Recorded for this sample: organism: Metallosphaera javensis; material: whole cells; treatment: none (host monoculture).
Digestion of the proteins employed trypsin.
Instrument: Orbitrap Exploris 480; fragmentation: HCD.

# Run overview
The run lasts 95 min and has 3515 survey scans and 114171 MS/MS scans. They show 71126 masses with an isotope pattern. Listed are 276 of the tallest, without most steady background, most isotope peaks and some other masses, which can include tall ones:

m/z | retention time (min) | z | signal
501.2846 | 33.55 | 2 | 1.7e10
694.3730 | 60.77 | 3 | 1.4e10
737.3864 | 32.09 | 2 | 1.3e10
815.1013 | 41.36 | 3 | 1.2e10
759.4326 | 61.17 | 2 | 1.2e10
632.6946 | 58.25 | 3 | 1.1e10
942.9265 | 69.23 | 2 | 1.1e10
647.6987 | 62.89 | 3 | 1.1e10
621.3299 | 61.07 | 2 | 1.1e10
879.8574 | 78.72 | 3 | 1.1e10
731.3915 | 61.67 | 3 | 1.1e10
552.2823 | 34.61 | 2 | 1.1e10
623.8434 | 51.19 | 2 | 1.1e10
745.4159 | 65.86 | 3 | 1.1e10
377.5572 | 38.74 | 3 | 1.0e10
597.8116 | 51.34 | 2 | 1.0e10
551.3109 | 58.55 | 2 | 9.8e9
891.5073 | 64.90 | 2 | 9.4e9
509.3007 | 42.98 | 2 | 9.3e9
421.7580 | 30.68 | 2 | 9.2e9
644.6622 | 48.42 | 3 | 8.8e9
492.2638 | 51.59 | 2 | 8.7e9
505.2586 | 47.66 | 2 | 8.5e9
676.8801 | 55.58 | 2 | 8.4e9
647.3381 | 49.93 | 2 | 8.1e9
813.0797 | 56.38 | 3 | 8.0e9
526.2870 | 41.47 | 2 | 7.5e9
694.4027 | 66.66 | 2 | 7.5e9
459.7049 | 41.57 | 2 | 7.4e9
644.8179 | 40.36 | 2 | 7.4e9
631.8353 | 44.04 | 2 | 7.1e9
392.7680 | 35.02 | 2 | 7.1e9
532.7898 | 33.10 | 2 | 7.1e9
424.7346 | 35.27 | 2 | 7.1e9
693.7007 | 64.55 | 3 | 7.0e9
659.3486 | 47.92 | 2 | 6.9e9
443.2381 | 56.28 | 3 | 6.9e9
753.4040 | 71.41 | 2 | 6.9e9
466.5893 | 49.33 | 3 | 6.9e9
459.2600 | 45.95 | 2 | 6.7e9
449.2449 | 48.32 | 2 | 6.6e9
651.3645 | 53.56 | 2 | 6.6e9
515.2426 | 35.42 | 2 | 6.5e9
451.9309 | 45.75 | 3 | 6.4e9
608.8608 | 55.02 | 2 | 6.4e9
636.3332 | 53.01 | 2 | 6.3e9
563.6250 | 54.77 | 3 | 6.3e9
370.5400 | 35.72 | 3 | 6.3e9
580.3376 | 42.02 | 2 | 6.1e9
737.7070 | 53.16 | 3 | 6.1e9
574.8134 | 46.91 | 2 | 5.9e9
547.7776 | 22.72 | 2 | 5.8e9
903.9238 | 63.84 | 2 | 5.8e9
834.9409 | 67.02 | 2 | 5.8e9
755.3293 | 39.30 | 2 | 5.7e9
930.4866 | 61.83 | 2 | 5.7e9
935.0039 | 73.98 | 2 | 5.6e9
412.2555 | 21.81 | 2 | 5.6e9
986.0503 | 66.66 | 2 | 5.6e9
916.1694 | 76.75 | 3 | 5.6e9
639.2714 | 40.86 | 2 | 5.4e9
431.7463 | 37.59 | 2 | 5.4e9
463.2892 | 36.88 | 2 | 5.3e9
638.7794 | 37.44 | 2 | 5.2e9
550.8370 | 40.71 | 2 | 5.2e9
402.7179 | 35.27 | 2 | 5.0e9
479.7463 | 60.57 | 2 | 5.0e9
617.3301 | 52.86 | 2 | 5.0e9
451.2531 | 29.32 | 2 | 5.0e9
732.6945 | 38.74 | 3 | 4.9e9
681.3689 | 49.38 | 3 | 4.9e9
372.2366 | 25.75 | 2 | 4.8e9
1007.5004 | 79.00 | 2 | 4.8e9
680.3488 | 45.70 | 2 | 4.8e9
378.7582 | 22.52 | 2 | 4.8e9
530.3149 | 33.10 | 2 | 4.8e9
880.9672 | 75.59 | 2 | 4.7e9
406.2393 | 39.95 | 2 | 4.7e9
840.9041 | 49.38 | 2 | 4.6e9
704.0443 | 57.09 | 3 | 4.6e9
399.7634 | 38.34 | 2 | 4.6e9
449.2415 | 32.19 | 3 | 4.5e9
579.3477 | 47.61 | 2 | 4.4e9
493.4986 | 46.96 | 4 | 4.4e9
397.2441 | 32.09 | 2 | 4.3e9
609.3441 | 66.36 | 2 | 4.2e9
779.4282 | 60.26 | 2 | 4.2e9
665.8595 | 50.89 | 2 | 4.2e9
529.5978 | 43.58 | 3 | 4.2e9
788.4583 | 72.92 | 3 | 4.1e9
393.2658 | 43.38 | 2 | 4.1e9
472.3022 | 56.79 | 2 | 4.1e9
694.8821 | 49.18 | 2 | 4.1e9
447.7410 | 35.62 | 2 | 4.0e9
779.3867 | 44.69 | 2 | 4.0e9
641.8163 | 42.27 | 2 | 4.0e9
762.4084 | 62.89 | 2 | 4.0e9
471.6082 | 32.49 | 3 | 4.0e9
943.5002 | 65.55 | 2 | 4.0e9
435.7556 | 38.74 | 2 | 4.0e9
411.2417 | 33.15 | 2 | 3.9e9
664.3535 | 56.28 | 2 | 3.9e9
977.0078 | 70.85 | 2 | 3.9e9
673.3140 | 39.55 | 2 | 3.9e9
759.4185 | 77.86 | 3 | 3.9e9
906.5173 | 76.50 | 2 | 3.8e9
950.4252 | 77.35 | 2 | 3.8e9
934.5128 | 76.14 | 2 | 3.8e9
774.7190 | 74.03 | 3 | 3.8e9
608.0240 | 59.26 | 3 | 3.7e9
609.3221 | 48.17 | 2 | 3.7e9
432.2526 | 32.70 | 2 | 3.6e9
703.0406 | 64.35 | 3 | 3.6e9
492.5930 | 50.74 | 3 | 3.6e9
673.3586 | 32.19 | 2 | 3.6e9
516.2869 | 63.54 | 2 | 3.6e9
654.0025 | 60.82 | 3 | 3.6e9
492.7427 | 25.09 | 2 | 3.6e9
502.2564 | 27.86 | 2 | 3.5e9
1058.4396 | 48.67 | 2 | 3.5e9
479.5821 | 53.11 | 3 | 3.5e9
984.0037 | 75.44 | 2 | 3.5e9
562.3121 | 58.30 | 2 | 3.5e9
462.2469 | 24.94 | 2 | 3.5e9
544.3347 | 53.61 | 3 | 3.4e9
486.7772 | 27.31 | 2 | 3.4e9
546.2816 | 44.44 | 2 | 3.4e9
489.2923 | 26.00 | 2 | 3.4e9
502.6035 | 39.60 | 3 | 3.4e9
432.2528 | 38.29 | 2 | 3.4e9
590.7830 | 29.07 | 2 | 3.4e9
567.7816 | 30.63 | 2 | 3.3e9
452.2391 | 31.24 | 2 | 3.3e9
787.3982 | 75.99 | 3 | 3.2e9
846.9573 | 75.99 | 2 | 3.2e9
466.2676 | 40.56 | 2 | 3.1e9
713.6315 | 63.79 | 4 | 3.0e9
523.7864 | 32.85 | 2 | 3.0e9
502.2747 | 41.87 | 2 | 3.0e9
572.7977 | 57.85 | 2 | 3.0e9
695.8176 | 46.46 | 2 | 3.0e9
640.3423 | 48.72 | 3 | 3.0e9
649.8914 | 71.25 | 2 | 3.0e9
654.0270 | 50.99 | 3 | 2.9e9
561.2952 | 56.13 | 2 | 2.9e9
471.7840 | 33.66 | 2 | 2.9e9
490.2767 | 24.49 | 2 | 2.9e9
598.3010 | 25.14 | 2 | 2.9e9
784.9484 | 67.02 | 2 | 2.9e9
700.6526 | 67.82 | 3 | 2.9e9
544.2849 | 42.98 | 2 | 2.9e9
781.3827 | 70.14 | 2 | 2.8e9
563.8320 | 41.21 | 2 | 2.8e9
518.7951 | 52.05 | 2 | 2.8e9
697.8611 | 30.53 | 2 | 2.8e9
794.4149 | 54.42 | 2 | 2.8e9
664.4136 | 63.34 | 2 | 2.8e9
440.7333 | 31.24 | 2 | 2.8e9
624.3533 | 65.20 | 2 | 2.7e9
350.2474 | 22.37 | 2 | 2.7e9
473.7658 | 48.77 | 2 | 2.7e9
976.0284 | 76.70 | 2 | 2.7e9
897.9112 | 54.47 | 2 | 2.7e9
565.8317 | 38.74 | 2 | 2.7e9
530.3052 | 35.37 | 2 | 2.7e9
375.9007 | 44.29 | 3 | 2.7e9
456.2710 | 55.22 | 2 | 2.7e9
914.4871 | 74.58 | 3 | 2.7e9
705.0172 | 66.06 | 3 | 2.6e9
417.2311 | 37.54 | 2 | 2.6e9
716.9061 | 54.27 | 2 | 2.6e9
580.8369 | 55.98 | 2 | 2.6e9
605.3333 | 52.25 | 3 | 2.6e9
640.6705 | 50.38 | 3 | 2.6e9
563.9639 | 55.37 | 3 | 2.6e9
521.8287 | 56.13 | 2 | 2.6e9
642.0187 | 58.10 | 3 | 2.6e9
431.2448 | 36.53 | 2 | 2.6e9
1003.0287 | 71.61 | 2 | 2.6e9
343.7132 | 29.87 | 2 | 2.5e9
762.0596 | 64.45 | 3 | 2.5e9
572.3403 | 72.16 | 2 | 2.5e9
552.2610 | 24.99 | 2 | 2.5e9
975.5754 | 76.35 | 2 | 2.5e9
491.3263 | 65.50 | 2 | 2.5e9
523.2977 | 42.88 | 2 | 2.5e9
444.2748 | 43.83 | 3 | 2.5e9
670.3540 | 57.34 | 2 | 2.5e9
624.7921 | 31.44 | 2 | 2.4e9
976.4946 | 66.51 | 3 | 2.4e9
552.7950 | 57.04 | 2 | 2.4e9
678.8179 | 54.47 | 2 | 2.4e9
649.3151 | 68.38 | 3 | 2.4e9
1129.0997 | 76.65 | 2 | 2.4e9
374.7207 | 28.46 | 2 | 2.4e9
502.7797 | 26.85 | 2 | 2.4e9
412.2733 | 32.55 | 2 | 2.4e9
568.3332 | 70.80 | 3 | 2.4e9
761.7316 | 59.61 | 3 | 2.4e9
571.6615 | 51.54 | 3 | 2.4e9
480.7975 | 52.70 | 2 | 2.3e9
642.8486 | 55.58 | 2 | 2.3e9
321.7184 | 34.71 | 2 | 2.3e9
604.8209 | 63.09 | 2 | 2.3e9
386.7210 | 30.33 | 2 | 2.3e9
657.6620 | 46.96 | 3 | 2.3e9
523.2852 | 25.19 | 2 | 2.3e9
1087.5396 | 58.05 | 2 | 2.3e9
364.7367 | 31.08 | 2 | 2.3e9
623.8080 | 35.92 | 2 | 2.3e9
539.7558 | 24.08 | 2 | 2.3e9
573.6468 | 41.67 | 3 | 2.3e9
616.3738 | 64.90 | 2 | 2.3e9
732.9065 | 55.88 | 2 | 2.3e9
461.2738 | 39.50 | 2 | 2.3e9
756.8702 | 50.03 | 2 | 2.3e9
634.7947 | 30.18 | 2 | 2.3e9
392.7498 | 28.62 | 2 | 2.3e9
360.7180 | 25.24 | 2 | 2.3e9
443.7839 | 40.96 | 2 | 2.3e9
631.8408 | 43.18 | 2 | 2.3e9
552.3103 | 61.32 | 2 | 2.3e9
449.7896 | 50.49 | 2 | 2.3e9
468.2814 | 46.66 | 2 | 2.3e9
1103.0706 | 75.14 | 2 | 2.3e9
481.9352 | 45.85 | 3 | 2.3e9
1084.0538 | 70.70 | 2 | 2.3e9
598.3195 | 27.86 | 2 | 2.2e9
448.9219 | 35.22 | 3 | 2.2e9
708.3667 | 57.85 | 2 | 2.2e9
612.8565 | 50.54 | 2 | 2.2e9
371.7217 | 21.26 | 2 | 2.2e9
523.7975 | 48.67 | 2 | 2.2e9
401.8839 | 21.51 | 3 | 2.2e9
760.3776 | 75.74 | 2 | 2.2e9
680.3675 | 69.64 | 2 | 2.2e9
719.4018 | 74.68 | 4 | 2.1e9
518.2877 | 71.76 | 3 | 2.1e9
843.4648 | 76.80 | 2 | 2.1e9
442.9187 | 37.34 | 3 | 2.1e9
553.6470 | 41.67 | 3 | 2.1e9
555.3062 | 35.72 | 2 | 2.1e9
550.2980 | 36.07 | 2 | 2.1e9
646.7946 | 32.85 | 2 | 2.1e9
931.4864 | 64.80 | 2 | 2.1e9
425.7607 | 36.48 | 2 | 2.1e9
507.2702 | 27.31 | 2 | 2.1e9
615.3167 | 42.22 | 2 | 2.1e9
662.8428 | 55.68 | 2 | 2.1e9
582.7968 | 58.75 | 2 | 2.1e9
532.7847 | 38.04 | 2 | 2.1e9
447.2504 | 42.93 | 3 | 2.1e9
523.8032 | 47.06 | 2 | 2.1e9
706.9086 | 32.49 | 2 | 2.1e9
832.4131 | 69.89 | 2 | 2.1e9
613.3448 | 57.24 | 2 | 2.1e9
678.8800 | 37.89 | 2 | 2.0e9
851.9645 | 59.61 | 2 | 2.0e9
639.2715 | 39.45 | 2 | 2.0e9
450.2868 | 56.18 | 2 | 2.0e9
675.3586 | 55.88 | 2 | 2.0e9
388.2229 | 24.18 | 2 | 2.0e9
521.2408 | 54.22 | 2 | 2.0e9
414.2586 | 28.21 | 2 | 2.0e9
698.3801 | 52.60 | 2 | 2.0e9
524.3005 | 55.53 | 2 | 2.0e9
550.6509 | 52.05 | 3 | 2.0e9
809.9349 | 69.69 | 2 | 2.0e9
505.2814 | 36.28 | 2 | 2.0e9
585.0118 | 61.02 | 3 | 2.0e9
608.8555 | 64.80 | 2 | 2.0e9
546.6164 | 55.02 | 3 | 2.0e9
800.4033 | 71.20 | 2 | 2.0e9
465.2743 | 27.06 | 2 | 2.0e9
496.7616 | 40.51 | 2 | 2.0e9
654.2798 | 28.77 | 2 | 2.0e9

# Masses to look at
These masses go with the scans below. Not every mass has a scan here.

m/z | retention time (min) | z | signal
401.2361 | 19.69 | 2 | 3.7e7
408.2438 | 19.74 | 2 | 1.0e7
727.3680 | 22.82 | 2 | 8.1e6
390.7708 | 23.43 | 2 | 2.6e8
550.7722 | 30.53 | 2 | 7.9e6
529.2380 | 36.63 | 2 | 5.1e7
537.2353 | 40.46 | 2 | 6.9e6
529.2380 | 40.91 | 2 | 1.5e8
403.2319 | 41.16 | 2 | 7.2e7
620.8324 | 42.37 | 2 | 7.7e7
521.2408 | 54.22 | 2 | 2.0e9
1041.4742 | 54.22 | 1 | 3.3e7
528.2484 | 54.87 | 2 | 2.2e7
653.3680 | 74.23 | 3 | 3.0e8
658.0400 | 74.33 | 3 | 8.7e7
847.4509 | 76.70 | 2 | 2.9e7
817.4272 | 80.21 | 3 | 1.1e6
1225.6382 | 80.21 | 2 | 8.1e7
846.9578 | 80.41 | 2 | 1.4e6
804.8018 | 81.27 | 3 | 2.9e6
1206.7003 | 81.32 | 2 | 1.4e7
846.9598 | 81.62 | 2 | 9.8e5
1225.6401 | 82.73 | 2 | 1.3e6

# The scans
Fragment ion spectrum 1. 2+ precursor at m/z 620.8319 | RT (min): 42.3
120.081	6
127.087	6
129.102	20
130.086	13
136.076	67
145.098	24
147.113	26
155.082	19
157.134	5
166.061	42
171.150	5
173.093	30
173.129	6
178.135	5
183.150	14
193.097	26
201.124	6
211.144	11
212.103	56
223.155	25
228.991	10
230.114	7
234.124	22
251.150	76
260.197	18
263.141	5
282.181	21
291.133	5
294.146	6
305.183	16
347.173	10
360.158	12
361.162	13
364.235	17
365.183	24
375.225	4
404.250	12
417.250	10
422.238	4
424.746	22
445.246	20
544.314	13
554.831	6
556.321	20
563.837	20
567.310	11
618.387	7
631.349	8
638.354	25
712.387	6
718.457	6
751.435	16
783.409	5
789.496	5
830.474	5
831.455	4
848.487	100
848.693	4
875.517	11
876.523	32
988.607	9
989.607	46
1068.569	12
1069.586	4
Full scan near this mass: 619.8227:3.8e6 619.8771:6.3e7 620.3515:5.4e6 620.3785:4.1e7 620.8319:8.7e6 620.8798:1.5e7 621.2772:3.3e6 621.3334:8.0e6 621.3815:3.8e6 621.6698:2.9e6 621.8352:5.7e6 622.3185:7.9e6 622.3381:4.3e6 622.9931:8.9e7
Matched peaks:
y1-H2O: 129.10
y1-NH3: 130.09
imm. Y: 136.08
a2: 145.10
y1: 147.11
b2-H2O: 155.08
b2: 173.09
PL-CO internal: 183.15
y2-NH3: 201.12
PL internal: 211.14
b3-H2O: 212.10
b3: 230.11
YV internal: 263.14
PLA internal: 282.18
y3: 305.18
y4: 404.25
y8++: 424.75
YPLA internal: 445.25
PLAYV internal: 544.31
y5: 567.31
PLAYVS internal: 631.35
y6: 638.35
y7: 751.44
y8-H2O: 830.47
y8-NH3: 831.46
y8: 848.49
y10: 1068.57
Proposed peptide: ATGYPLAYVSAK
Probability correct: 99%

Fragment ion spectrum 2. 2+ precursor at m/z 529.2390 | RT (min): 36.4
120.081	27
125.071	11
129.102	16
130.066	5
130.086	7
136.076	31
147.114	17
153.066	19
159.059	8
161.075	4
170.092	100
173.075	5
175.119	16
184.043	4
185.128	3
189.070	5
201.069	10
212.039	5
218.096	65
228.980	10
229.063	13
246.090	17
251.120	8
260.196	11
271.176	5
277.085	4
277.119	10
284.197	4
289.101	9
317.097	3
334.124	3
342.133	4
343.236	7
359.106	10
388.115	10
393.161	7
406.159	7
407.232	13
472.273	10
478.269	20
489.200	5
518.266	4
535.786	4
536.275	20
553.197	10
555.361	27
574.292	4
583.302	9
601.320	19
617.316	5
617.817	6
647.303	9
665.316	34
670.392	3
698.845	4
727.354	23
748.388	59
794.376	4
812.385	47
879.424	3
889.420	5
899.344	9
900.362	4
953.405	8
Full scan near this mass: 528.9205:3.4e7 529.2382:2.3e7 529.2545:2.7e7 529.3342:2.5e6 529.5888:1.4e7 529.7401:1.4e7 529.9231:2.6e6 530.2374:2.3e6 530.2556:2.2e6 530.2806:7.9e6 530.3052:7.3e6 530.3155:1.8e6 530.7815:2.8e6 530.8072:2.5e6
Matched peaks:
imm. F: 120.08
y1-H2O: 129.10
y1-NH3: 130.09
y1: 147.11
a2: 218.10
b2-NH3: 229.06
b2: 246.09
y2: 260.20
y3-CH4SO: 343.24
b3: 393.16
FEE internal: 406.16
y3: 407.23
y4-CH4SO: 472.27
y4-H2O: 518.27
y4: 536.28
FEEM[Oxidation] internal: 553.20
y5-CH4SO: 601.32
y5-H2O: 647.30
y5: 665.32
y6-CH4SO: 748.39
y6-H2O: 794.38
y6: 812.39
y7-CH4SO: 879.42
Proposed peptide: NMFEEM[Oxidation]LK
Probability correct: 99%

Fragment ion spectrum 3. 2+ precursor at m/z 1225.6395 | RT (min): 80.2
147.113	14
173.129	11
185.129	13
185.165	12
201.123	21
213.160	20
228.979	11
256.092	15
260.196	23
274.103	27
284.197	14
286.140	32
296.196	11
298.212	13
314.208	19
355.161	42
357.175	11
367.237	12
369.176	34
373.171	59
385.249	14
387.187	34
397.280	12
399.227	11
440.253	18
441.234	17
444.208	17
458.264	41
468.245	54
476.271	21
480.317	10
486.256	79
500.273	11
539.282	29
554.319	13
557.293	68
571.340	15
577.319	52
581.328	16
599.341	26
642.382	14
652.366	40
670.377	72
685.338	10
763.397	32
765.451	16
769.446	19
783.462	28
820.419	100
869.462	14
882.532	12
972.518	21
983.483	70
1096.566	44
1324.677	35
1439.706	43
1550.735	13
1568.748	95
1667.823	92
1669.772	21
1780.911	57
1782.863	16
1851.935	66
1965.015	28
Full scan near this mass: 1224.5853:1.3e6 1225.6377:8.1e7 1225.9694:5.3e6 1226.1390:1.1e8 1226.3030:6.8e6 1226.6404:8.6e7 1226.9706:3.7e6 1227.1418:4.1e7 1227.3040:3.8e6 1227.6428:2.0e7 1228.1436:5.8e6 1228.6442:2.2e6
Matched peaks:
y1: 147.11
TV-CO internal: 173.13
IA internal: 185.13
VI-CO internal: 185.17
TV internal: 201.12
VI internal: 213.16
GDT-H2O internal: 256.09
y2: 260.20
GDT internal: 274.10
VIA internal: 284.20
b3: 286.14
TVI-H2O internal: 296.20
IAL internal: 298.21
TVI internal: 314.21
b4-H2O: 369.18
GDTV internal: 373.17
b4: 387.19
VIAL internal: 397.28
y4-H2O: 458.26
b5-H2O: 468.25
y4: 476.27
b5: 486.26
y5: 577.32
b6-H2O: 581.33
b6: 599.34
a7: 642.38
b7-H2O: 652.37
b7: 670.38
y6: 763.40
b8-H2O: 765.45
b8: 783.46
y7: 820.42
b9: 882.53
y8: 983.48
y9: 1096.57
y11: 1324.68
y12: 1439.71
y13-H2O: 1550.74
y13: 1568.75
y14: 1667.82
y15: 1780.91
y16: 1851.94
y17: 1965.02
Proposed peptide: IGDTVIALVEDVELYGWTTDIK
Probability correct: 99%

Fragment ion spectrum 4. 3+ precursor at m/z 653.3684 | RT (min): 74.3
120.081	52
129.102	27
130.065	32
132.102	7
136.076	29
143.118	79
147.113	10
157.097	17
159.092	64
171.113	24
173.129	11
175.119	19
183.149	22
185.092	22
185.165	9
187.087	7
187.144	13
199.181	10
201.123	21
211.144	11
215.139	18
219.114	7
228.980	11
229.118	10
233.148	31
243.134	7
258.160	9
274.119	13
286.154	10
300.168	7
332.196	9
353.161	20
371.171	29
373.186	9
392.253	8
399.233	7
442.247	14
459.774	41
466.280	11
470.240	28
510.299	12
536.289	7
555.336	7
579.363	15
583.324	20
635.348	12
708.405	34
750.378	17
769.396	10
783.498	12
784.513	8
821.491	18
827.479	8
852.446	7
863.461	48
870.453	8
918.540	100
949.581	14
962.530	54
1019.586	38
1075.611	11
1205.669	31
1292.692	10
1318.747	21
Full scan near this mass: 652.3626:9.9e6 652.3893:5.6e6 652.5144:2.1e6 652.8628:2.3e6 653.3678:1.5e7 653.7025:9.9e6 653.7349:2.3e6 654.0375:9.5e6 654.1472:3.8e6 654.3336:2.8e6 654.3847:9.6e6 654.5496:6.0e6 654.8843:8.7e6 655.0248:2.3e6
Matched peaks:
imm. Y: 136.08
a2: 143.12
PS-CO internal: 157.10
imm. W: 159.09
b2: 171.11
y1: 175.12
PL-CO internal: 183.15
PS internal: 185.09
PL internal: 211.14
LE-CO internal: 215.14
LE internal: 243.13
WV-CO internal: 258.16
SW internal: 274.12
WV internal: 286.15
PSW-H2O internal: 353.16
PSW internal: 371.17
SWV internal: 373.19
y7++: 459.77
y3: 466.28
VPSW internal: 470.24
y8++: 510.30
y4: 579.36
PSWVL internal: 583.32
y5: 708.41
y6: 821.49
y7: 918.54
y8: 1019.59
y9: 1205.67
y10: 1318.75
Proposed peptide: AVPSWVLWTPLEIYKR
Probability correct: 99%

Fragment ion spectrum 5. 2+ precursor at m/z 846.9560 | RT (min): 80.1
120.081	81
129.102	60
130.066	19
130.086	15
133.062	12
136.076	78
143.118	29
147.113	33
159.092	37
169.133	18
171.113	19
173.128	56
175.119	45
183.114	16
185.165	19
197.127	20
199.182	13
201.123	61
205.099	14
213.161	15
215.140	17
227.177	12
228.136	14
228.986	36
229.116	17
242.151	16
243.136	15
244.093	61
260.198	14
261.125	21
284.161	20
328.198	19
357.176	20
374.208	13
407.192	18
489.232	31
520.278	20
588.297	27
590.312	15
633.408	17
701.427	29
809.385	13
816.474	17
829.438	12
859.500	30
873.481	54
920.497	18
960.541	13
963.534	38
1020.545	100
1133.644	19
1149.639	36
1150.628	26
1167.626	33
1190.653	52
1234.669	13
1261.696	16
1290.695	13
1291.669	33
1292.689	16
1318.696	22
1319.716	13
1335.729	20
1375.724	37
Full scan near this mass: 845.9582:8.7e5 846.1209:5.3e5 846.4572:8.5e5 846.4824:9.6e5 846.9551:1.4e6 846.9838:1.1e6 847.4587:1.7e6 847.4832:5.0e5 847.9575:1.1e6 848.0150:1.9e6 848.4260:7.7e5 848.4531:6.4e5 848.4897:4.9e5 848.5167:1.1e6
Matched peaks:
imm. F: 120.08
y1: 175.12
b2: 205.10
GIG internal: 228.14
AGL internal: 242.15
DLQ internal: 357.18
y6: 701.43
y7: 816.47
y8: 873.48
y9: 1020.55
y10: 1133.64
y11: 1190.65
y12: 1261.70
y13: 1318.70
y14: 1375.72
Proposed peptide: FGIGGAGLFGDLQALTR
Probability correct: 99%

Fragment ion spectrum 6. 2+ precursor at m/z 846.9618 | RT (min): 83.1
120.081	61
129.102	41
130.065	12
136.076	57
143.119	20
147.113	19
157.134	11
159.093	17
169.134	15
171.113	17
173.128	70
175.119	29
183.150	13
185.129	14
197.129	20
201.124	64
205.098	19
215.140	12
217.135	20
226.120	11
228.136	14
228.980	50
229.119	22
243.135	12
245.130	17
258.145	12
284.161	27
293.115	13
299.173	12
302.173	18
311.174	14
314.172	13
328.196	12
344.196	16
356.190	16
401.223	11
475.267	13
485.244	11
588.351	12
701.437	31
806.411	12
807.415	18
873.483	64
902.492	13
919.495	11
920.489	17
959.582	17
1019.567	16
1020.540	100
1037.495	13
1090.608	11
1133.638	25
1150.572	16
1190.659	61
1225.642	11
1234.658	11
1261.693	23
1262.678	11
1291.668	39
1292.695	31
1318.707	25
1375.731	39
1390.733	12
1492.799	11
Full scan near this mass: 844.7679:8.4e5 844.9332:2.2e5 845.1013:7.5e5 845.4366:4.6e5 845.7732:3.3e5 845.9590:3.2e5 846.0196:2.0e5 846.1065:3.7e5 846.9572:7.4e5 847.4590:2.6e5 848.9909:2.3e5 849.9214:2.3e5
The same precursor as scan 5, but 3 min later. Recurring here: scan 5's y6, y8, y9, y10, y11, y12, y13 and y14.
Matched peaks:
imm. F: 120.08
y1: 175.12
b2: 205.10
GIG internal: 228.14
IGGA internal: 299.17
b6-H2O: 485.24
y5: 588.35
y6: 701.44
y8: 873.48
y9: 1020.54
y10: 1133.64
y11: 1190.66
y12: 1261.69
y13: 1318.71
y14: 1375.73
Proposed peptide: FGIGGAGLFGDLQALTR
Probability correct: 90%

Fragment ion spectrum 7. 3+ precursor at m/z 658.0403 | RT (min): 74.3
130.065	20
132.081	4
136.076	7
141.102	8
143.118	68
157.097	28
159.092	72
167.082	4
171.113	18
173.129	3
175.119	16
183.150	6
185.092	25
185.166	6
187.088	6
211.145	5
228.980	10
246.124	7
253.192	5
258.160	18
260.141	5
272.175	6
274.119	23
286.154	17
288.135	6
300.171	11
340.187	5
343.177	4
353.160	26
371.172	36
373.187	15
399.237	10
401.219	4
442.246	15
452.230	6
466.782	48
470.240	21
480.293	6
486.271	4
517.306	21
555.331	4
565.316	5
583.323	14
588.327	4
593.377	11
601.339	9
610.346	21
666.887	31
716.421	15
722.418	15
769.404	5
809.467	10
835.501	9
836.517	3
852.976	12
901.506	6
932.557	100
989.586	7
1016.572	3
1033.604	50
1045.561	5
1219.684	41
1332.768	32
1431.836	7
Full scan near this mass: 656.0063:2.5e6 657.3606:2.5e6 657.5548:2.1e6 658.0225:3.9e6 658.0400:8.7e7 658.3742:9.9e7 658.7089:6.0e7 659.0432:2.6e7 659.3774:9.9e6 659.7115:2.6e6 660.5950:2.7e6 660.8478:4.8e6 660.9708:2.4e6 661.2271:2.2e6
Against scan 4, the neutral mass is about 14.02 Da heavier. Shared peaks include that scan's b2 and y1. Moved by the same mass: that scan's y3 to 480.29, y4 to 593.38, y5 to 722.42, y6 to 835.50, y7 to 932.56.
Matched peaks:
imm. Y: 136.08
a2: 143.12
PS-CO internal: 157.10
imm. W: 159.09
PS-H2O internal: 167.08
b2: 171.11
y1: 175.12
PL-CO internal: 183.15
PS internal: 185.09
PL internal: 211.15
SW-CO internal: 246.12
WV-CO internal: 258.16
WT-CO internal: 260.14
LW-CO internal: 272.18
SW internal: 274.12
WV internal: 286.15
WT internal: 288.14
LW internal: 300.17
PLE internal: 340.19
PSW-H2O internal: 353.16
PSW internal: 371.17
SWV internal: 373.19
WVL internal: 399.24
LWT internal: 401.22
y7++: 466.78
VPSW internal: 470.24
y3: 480.29
SWVL internal: 486.27
y8++: 517.31
PSWVL internal: 583.32
y4: 593.38
y9-H2O++: 601.34
y9++: 610.35
y10++: 666.89
y11++: 716.42
y5: 722.42
PSWVLW internal: 769.40
y12++: 809.47
y6: 835.50
y13++: 852.98
y14++: 901.51
y7: 932.56
y8-NH3: 1016.57
y8: 1033.60
y9: 1219.68
y10: 1332.77
y11: 1431.84
Proposed peptide: AVPSWVLWTPLEIYK[Methyl]R
Probability correct: 90%

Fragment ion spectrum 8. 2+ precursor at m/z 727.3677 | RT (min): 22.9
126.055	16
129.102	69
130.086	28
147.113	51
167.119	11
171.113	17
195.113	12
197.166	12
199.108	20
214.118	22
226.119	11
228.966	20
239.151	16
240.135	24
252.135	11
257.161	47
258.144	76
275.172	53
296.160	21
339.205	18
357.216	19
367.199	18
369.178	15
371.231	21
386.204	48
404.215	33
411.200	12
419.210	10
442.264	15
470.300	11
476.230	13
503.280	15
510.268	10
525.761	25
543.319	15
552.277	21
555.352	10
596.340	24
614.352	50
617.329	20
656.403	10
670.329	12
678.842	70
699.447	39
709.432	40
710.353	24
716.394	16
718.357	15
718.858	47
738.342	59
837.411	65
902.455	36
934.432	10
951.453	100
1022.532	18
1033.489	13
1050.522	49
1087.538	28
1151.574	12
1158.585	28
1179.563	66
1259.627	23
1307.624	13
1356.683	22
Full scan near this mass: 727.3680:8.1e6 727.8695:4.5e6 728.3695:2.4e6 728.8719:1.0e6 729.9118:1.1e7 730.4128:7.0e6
Matched peaks:
y1-H2O: 129.10
y1-NH3: 130.09
y1: 147.11
a2: 167.12
PT-CO internal: 171.11
b2: 195.11
PT internal: 199.11
VN internal: 214.12
y2-H2O: 257.16
y2-NH3: 258.14
y2: 275.17
b3: 296.16
a4: 339.21
b4: 367.20
y3-H2O: 386.20
y3: 404.22
y4: 503.28
b6: 552.28
y5: 617.33
y13-NH3++: 670.33
y13++: 678.84
y6: 716.39
parent-H2O++: 718.36
parent-NH3++: 718.86
b8: 738.34
b9: 837.41
y8: 902.46
b10-NH3: 934.43
b10: 951.45
a11: 1022.53
b11-NH3: 1033.49
b11: 1050.52
y10: 1087.54
a12: 1151.57
y11: 1158.59
b12: 1179.56
y12: 1259.63
b13: 1307.62
y13: 1356.68
Proposed peptide: PPTAGQGEVNVEQK
Probability correct: 99%

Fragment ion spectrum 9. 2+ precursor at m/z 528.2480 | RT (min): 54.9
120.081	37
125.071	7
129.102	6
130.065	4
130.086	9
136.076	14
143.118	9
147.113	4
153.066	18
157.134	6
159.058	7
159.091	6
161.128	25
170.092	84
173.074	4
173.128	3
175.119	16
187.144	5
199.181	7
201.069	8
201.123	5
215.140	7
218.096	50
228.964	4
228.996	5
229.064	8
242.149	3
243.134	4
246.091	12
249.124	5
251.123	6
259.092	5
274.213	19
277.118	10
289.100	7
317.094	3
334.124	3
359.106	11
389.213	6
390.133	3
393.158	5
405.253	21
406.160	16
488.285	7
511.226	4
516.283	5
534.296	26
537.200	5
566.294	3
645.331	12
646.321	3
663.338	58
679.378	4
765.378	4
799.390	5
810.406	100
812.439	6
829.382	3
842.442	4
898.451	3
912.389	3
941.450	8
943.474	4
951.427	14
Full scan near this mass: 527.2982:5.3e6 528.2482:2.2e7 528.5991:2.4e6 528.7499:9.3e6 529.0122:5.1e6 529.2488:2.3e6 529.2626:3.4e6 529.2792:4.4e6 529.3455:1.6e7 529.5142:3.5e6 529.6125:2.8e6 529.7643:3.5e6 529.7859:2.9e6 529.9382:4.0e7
Matched peaks: -
Proposed peptide: none found

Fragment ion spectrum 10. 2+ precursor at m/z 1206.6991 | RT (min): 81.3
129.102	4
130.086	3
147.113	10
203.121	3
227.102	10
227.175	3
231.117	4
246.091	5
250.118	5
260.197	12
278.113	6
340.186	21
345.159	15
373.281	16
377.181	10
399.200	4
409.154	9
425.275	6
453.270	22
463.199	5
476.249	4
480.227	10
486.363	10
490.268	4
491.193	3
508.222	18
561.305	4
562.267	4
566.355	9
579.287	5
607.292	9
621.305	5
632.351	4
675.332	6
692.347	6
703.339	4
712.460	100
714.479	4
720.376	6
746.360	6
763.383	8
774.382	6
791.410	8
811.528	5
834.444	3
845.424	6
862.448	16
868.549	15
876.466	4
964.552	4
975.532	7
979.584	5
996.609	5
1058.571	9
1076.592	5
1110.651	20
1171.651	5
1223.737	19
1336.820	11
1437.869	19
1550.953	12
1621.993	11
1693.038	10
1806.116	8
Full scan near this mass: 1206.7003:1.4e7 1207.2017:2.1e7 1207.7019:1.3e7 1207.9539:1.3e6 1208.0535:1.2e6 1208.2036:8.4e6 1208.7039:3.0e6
Matched peaks:
y1-H2O: 129.10
y1-NH3: 130.09
y1: 147.11
a2: 203.12
PE internal: 227.10
LL internal: 227.18
b2: 231.12
MN internal: 246.09
NY-CO internal: 250.12
y2: 260.20
NY internal: 278.11
PEI internal: 340.19
b3: 345.16
y3: 373.28
NYV internal: 377.18
NQGV internal: 399.20
MNY internal: 409.15
PEII internal: 453.27
a4: 480.23
y4: 486.36
NYVL internal: 490.27
b4-NH3: 491.19
b4: 508.22
PEIII internal: 566.36
b5: 607.29
y6: 712.46
b6: 720.38
b7-NH3: 774.38
b7: 791.41
y7: 811.53
b8-NH3: 845.42
b8: 862.45
y8: 868.55
b9: 975.53
y9-NH3: 979.58
y9: 996.61
b10-H2O: 1058.57
y10: 1110.65
b11-H2O: 1171.65
y11: 1223.74
y12: 1336.82
y13: 1437.87
y14: 1550.95
y15: 1621.99
y16: 1693.04
y17: 1806.12
Proposed peptide: VMNYVLAALTLLNQGVPEIIIK
Probability correct: 99%

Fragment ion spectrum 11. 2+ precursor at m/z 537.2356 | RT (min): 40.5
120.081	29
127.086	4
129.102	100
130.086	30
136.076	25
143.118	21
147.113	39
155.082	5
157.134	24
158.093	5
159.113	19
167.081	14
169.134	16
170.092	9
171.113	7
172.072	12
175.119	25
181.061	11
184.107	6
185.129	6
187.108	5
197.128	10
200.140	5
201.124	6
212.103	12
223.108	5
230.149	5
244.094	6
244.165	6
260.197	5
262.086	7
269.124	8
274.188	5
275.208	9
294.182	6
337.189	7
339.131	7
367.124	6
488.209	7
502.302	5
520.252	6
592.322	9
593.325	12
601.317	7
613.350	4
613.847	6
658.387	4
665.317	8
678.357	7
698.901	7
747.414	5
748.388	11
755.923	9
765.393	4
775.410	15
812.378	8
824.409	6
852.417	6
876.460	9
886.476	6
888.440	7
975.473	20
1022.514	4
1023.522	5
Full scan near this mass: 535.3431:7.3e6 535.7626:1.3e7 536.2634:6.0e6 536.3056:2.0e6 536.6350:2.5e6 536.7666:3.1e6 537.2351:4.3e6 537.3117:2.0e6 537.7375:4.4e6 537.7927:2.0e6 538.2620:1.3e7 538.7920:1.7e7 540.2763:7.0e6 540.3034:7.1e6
Relative to scan 2, this peptide measures about 15.99 Da heavier. The peaks in common include that scan's y1, y2, y5 and y6. Shifted by that mass: scan 2's b2 to 262.09.
Matched peaks:
imm. F: 120.08
y1-H2O: 129.10
y1-NH3: 130.09
y1: 147.11
y2: 260.20
b2: 262.09
y5-CH4SO: 601.32
y5: 665.32
y6-CH4SO: 748.39
y6: 812.38
Proposed peptide: NM[Oxidation]FEEM[Oxidation]LK
Probability correct: 99%

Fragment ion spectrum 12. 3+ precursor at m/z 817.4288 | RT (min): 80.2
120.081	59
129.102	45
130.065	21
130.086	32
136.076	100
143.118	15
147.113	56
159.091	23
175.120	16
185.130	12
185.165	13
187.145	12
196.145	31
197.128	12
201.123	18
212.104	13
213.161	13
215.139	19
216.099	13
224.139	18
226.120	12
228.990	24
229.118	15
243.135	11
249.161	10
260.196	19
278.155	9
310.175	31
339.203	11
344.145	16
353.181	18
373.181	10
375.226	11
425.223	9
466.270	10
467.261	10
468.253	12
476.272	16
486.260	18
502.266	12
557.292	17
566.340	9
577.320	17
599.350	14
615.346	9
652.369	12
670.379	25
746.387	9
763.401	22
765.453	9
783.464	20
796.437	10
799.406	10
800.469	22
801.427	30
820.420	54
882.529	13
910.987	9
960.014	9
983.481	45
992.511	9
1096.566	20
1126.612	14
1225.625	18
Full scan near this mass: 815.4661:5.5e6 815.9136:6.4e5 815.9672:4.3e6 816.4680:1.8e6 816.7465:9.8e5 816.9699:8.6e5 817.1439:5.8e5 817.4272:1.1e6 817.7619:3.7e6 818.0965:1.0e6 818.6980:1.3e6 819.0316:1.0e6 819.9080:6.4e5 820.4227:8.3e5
Same neutral mass as scan 3, in a different charge state and at about the same time. Recurring here: that scan's y1, y2, y4, y5, y6, y7, y8 and y9.
Matched peaks:
y1-H2O: 129.10
y1-NH3: 130.09
imm. Y: 136.08
a2: 143.12
y1: 147.11
imm. W: 159.09
IA internal: 185.13
VI-CO internal: 185.17
TV internal: 201.12
VI internal: 213.16
EL-CO internal: 215.14
VE internal: 229.12
EL internal: 243.14
y2: 260.20
VED internal: 344.15
y3: 375.23
b5-H2O: 468.25
y4: 476.27
b5: 486.26
y5: 577.32
b6: 599.35
b7-H2O: 652.37
b7: 670.38
y6-NH3: 746.39
y6: 763.40
b8-H2O: 765.45
b8: 783.46
y7: 820.42
b9: 882.53
y8: 983.48
y9: 1096.57
b11: 1126.61
y10: 1225.63
Proposed peptide: IGDTVIALVEDVELYGWTTDIK
Probability correct: 99%

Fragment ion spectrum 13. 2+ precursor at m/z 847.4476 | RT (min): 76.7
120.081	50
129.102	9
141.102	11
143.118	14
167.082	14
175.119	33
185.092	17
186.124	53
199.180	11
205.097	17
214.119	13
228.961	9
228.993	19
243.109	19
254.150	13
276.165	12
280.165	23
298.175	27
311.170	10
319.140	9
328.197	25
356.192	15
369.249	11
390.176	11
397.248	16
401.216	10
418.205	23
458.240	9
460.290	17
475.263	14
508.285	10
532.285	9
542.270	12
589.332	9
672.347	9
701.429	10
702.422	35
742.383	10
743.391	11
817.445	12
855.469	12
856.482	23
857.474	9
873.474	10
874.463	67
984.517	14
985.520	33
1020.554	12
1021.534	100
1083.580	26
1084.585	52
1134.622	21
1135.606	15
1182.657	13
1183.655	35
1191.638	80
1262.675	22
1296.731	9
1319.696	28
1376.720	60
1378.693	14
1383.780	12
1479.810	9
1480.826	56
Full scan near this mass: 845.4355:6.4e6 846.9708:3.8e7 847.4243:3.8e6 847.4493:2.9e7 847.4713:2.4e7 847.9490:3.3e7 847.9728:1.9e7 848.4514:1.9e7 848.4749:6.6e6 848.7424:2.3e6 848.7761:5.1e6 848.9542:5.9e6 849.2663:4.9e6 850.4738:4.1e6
Compared with scan 6, this peptide measures about 0.97 Da heavier. Recurring here: that scan's b2 and y1. Shifted by that mass: that scan's y5 to 589.33, y6 to 702.42, y8 to 874.46, y9 to 1021.53, y10 to 1134.62.
Matched peaks:
imm. F: 120.08
y1: 175.12
b2: 205.10
GGAG internal: 243.11
y2: 276.17
y4: 460.29
b7-H2O: 542.27
y5: 589.33
y6: 702.42
y7: 817.45
y8: 874.46
y9: 1021.53
y10: 1134.62
y11: 1191.64
y12: 1262.68
y13: 1319.70
y14: 1376.72
Proposed peptide: FGIGGAGLFGDLQ[Deamidated]ALTR
Probability correct: 99%

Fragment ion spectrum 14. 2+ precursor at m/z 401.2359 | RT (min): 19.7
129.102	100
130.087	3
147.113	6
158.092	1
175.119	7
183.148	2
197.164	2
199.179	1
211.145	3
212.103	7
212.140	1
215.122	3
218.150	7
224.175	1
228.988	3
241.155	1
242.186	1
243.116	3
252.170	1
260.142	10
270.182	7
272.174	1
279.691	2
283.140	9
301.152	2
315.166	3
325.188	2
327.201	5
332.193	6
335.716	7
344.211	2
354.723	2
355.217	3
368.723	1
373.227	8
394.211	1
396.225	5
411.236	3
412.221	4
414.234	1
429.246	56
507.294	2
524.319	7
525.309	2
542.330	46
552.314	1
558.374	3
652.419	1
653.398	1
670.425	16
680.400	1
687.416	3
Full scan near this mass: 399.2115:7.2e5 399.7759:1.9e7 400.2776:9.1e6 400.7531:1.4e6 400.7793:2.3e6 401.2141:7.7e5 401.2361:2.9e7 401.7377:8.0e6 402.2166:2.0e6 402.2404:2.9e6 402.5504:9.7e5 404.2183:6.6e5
Matched peaks:
y1-H2O: 129.10
y1-NH3: 130.09
y1: 147.11
LP-CO internal: 183.15
LP internal: 211.15
PN internal: 212.10
y2: 218.15
KL internal: 242.19
b2-NH3: 243.12
b2: 260.14
PNA internal: 283.14
y3-NH3: 315.17
LPN internal: 325.19
y6-NH3++: 327.20
y3: 332.19
y6++: 335.72
b3-H2O: 355.22
b3: 373.23
LPNA internal: 396.23
y4-H2O: 411.24
y4-NH3: 412.22
y4: 429.25
y5-NH3: 525.31
y5: 542.33
y6-NH3: 653.40
y6: 670.43
Proposed peptide: MKLPNAK
Probability correct: 99%

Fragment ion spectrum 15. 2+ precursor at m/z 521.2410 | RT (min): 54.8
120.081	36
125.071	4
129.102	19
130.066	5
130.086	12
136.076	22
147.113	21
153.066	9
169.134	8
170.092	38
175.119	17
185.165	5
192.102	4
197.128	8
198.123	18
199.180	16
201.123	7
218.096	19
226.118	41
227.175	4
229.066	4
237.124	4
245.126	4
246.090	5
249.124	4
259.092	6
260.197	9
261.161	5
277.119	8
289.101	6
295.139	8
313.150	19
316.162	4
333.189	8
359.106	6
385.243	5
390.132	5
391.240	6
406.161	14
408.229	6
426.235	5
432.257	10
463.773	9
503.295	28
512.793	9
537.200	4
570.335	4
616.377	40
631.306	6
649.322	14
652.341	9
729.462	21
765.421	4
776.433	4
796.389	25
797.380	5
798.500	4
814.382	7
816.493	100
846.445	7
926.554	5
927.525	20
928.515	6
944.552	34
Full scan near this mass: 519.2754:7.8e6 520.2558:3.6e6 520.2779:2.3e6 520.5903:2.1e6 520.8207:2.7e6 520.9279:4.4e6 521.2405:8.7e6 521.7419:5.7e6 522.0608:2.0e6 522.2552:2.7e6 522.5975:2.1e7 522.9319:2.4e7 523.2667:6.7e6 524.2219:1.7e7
Against scan 2, this peptide measures about 16.00 Da lighter. The peaks in common include that scan's b2, y1 and y2. Moved by the same mass: scan 2's y3 to 391.24, y5 to 649.32, y6 to 796.39.
Matched peaks:
imm. F: 120.08
y1-H2O: 129.10
y1-NH3: 130.09
y1: 147.11
a2: 218.10
b2-NH3: 229.07
b2: 246.09
y2: 260.20
y5-H2O++: 316.16
y3: 391.24
y5-H2O: 631.31
y5: 649.32
y6: 796.39
Proposed peptide: NMFEEMLK
Probability correct: 98%

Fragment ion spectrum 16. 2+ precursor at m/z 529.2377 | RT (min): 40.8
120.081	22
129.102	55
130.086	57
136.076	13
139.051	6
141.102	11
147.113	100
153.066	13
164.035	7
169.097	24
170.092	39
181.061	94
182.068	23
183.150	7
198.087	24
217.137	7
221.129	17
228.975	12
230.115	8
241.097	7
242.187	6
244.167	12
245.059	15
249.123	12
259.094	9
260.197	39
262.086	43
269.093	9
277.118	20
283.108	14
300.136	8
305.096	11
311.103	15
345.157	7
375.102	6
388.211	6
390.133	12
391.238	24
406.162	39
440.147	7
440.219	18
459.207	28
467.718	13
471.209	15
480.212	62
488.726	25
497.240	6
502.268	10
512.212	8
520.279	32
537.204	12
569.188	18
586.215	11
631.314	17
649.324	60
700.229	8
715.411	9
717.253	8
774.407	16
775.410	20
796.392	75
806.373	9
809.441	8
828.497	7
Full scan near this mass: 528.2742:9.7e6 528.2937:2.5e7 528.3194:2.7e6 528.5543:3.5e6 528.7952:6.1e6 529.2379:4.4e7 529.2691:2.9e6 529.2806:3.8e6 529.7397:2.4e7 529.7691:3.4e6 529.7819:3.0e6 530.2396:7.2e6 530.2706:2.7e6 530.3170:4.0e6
Compared with scan 11, this peptide measures about 16.00 Da lighter. Recurring here: scan 11's b2, y1 and y2. Shifted by that mass: that scan's y5 to 649.32, y6 to 796.39.
Matched peaks:
imm. F: 120.08
y1-H2O: 129.10
y1-NH3: 130.09
y1: 147.11
b2-CH4SO: 198.09
y2-H2O: 242.19
b2-NH3: 245.06
y2: 260.20
b2: 262.09
b3-CH4SO: 345.16
EEM internal: 390.13
y3: 391.24
FEE internal: 406.16
parent-CH4SO++: 497.24
y4-H2O: 502.27
y4: 520.28
FEEM internal: 537.20
y5-H2O: 631.31
y5: 649.32
y6: 796.39
Proposed peptide: NM[Oxidation]FEEMLK
Probability correct: 99%

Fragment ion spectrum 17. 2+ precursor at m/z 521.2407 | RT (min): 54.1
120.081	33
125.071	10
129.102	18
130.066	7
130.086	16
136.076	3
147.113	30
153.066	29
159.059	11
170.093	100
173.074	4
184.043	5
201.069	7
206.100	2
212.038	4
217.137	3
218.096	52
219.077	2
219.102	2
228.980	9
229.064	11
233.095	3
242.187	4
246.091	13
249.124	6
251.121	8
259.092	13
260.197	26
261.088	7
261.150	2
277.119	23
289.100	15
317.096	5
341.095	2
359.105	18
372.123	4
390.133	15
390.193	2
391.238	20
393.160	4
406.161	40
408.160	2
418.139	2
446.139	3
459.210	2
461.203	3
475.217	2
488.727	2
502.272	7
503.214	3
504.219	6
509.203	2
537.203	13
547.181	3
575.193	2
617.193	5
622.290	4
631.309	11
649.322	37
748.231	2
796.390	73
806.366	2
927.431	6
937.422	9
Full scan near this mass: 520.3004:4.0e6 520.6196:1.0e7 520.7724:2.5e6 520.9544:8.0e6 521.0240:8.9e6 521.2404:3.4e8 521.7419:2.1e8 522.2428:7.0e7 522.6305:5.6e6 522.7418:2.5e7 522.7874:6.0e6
Same precursor as scan 15. Recurring here: scan 15's b2, y1, y2, y3, y5 and y6.
Matched peaks:
imm. F: 120.08
y1-H2O: 129.10
y1-NH3: 130.09
y1: 147.11
a2: 218.10
b2-NH3: 229.06
EM-CO internal: 233.10
y2-H2O: 242.19
b2: 246.09
FE-CO internal: 249.12
EE internal: 259.09
y2: 260.20
EM internal: 261.09
FE internal: 277.12
EEM-H2O internal: 372.12
EEM internal: 390.13
y3: 391.24
b3: 393.16
FEE internal: 406.16
MFE internal: 408.16
y4-H2O: 502.27
EEML internal: 503.21
MFEE internal: 537.20
y5-H2O: 631.31
y5: 649.32
y6: 796.39
y7: 927.43
Proposed peptide: NMFEEMLK
Probability correct: 99%

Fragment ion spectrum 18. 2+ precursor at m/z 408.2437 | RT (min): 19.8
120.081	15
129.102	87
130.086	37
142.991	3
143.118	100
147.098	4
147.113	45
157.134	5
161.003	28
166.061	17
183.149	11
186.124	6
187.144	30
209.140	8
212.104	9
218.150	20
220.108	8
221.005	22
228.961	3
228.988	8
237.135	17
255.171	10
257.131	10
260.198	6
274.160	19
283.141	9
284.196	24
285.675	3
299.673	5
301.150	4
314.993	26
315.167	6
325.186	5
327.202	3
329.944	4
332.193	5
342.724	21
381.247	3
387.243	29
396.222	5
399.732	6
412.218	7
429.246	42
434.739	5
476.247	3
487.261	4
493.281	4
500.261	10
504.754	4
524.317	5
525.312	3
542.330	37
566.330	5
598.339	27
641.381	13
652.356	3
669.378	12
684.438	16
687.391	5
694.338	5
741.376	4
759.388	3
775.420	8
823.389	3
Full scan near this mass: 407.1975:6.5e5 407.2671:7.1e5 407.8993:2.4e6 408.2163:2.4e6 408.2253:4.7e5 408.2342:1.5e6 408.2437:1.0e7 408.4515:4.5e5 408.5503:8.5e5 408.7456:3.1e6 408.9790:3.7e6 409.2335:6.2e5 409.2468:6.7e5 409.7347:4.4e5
Relative to scan 14, the neutral mass is about 14.02 Da heavier. The peaks in common include scan 14's y1, y2, y3, y4 and y5. Shifted by that mass, divided by the ion's charge: scan 14's b2 to 274.16, b3 to 387.24, y6 to 684.44, y6++ to 342.72.
Matched peaks:
y1-H2O: 129.10
y1-NH3: 130.09
y1: 147.11
y2: 218.15
b2-NH3: 257.13
b2: 274.16
PNA internal: 283.14
b5++: 299.67
y3-NH3: 315.17
LPN internal: 325.19
y3: 332.19
y6++: 342.72
b3: 387.24
LPNA internal: 396.22
parent-NH3++: 399.73
y4-NH3: 412.22
y4: 429.25
y5: 542.33
b5: 598.34
a6: 641.38
b6: 669.38
y6: 684.44
Proposed peptide: MK[Methyl]LPNAK
Probability correct: 90%

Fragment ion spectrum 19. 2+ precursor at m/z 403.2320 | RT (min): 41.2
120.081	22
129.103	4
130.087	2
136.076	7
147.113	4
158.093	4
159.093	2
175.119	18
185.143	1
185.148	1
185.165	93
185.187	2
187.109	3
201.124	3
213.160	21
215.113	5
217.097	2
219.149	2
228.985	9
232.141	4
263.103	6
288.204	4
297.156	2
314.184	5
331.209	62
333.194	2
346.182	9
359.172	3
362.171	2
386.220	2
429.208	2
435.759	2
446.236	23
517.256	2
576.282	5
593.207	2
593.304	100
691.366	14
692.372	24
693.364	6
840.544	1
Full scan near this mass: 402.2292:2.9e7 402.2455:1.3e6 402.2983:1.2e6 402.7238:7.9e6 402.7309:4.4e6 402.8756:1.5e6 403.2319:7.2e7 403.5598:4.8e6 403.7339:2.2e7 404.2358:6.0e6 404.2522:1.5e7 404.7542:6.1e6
Matched peaks:
imm. F: 120.08
y1-NH3: 158.09
y1: 175.12
a2: 185.17
b2: 213.16
y2-NH3: 215.11
y2: 232.14
FD internal: 263.10
y5++: 297.16
y3-NH3: 314.18
y3: 331.21
VFD internal: 362.17
y4-NH3: 429.21
y4: 446.24
y5-NH3: 576.28
y5: 593.30
y6: 692.37
Proposed peptide: LVFDVGR
Probability correct: 95%

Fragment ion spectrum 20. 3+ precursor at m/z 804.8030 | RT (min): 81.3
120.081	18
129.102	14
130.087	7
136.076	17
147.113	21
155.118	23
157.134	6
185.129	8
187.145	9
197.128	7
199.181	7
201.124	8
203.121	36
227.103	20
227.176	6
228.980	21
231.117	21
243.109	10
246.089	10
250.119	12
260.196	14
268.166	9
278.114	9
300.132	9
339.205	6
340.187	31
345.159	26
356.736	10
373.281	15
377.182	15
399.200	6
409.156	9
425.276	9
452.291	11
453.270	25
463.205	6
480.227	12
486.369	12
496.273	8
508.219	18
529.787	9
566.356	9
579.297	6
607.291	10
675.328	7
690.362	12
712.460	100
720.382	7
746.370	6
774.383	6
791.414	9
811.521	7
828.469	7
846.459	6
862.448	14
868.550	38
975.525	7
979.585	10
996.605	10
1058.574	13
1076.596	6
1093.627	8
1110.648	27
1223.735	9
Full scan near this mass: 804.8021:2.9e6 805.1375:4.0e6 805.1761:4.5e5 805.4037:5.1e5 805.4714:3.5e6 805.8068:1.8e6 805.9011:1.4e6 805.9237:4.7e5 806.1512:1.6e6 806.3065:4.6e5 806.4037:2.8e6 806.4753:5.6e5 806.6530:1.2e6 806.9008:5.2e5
Same neutral mass as scan 10, at another charge and at about the same time. Recurring here: that scan's y3, y4, y6, y7, y8, y9, y10 and y11.
Matched peaks:
y1-H2O: 129.10
y1-NH3: 130.09
imm. Y: 136.08
y1: 147.11
LA-CO internal: 157.13
LA internal: 185.13
y3++: 187.15
VP internal: 197.13
LL-CO internal: 199.18
a2: 203.12
PE internal: 227.10
LL internal: 227.18
b2: 231.12
NQ internal: 243.11
MN internal: 246.09
NY-CO internal: 250.12
y2: 260.20
NY internal: 278.11
NQG internal: 300.13
PEI internal: 340.19
b3: 345.16
y6++: 356.74
y3: 373.28
NYV internal: 377.18
NQGV internal: 399.20
MNY internal: 409.16
PEII internal: 453.27
a4: 480.23
y4: 486.37
b4: 508.22
PEIII internal: 566.36
a5: 579.30
b5: 607.29
y6: 712.46
b6: 720.38
b7-NH3: 774.38
b7: 791.41
y7: 811.52
b8: 862.45
y8: 868.55
b9: 975.53
y9-NH3: 979.59
y9: 996.61
b10-H2O: 1058.57
b10: 1076.60
y10-NH3: 1093.63
y10: 1110.65
y11: 1223.74
Proposed peptide: VMNYVLAALTLLNQGVPEIIIK
Probability correct: 99%

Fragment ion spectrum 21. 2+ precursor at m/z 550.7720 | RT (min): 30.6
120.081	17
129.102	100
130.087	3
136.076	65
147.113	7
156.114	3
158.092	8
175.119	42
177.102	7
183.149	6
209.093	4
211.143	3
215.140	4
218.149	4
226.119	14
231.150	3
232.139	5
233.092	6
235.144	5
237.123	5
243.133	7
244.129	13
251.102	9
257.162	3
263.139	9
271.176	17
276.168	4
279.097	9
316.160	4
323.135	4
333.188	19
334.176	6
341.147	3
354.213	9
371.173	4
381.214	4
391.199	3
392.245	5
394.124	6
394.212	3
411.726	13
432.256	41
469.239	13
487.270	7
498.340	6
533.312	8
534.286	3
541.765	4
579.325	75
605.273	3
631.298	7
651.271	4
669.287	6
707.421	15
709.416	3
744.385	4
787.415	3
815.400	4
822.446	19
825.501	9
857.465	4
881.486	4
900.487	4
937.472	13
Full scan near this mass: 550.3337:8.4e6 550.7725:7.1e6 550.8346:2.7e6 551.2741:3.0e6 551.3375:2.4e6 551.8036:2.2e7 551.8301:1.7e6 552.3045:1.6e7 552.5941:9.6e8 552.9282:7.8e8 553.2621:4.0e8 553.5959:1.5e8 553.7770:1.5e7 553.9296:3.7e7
Matched peaks: -
Proposed peptide: no confident match

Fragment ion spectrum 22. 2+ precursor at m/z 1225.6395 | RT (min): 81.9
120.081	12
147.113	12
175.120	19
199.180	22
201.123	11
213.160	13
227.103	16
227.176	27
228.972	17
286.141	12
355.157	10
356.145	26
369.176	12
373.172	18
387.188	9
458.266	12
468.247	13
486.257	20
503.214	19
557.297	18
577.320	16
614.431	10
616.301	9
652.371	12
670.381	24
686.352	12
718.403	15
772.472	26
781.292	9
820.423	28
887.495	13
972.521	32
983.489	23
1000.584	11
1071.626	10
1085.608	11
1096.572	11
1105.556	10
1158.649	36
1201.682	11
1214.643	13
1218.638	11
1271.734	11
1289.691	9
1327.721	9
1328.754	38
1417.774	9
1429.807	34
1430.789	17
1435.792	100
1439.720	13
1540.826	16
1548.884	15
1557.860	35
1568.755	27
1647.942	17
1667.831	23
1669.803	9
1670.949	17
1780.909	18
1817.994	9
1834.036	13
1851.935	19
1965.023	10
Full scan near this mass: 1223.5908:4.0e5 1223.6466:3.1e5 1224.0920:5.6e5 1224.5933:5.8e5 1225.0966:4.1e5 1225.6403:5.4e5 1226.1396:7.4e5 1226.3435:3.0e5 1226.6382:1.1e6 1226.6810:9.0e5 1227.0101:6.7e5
The same precursor as scan 3, but 2 min later. The peaks in common include scan 3's y8, y9, y12, y13, y14, y15, y16 and y17.
Matched peaks:
y1: 147.11
b3: 286.14
b4-H2O: 369.18
GDTV internal: 373.17
b4: 387.19
y4-H2O: 458.27
b5-H2O: 468.25
b5: 486.26
y5: 577.32
b7-H2O: 652.37
b7: 670.38
y7: 820.42
y8: 983.49
y9: 1096.57
y12: 1439.72
y13: 1568.76
y14: 1667.83
y15: 1780.91
y16: 1851.94
y17: 1965.02
Proposed peptide: IGDTVIALVEDVELYGWTTDIK
Probability correct: 99%
Likely interfering peptide: DYPEEFIQTGISAIDGLNSLLR, charge 2, m/z 1226.12; its peaks: y1 175.12, y7 772.47, y8 887.50, y9 1000.58, y10 1071.63, y11 1158.65, y12 1271.73, y13 1328.75, y14 1429.81, y15 1557.86, y16 1670.95

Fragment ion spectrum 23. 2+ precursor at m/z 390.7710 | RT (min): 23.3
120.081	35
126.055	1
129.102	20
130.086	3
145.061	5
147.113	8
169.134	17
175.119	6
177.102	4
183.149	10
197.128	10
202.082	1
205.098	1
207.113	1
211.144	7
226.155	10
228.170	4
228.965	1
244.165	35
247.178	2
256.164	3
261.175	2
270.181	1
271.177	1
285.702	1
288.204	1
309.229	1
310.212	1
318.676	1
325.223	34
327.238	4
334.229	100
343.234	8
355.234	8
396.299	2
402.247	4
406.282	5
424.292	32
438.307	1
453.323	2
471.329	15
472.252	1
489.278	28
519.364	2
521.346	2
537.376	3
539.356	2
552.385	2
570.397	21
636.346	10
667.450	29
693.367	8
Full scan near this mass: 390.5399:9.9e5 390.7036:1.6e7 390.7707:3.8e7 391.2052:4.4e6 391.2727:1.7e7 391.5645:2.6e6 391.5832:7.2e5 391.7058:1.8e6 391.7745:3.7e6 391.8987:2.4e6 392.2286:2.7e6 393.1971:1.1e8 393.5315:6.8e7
Matched peaks:
y1-H2O: 129.10
y1-NH3: 130.09
y1: 147.11
PV-CO internal: 169.13
a2: 183.15
PV internal: 197.13
b2: 211.14
y2-H2O: 226.16
VK internal: 228.17
y2: 244.17
y5++: 285.70
b3: 310.21
y3-H2O: 325.22
VKV internal: 327.24
y6++: 334.23
y3: 343.23
PVKV internal: 424.29
b4: 438.31
y4: 471.33
b5-H2O: 519.36
PVKVP internal: 521.35
b5: 537.38
y5: 570.40
y6: 667.45
Proposed peptide: LPVKVPK
Probability correct: 99%

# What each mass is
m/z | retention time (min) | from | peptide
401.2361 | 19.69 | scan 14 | MKLPNAK
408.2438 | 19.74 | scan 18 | MK[Methyl]LPNAK
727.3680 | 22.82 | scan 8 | PPTAGQGEVNVEQK
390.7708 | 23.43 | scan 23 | LPVKVPK
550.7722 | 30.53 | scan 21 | unknown
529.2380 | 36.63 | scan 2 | NMFEEM[Oxidation]LK
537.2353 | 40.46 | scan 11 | NM[Oxidation]FEEM[Oxidation]LK
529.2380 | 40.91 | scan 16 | NM[Oxidation]FEEMLK
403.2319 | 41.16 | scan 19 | LVFDVGR
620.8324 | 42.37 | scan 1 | ATGYPLAYVSAK
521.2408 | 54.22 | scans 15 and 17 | NMFEEMLK
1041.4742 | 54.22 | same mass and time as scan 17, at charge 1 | NMFEEMLK
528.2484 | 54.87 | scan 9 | unknown
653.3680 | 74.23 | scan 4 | AVPSWVLWTPLEIYKR
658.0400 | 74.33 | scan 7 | AVPSWVLWTPLEIYK[Methyl]R
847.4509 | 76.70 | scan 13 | FGIGGAGLFGDLQ[Deamidated]ALTR
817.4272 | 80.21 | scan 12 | IGDTVIALVEDVELYGWTTDIK
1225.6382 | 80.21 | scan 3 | IGDTVIALVEDVELYGWTTDIK
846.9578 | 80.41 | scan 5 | FGIGGAGLFGDLQALTR
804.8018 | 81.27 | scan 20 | VMNYVLAALTLLNQGVPEIIIK
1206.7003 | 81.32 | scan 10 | VMNYVLAALTLLNQGVPEIIIK
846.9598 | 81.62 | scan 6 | FGIGGAGLFGDLQALTR
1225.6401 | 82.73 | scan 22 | IGDTVIALVEDVELYGWTTDIK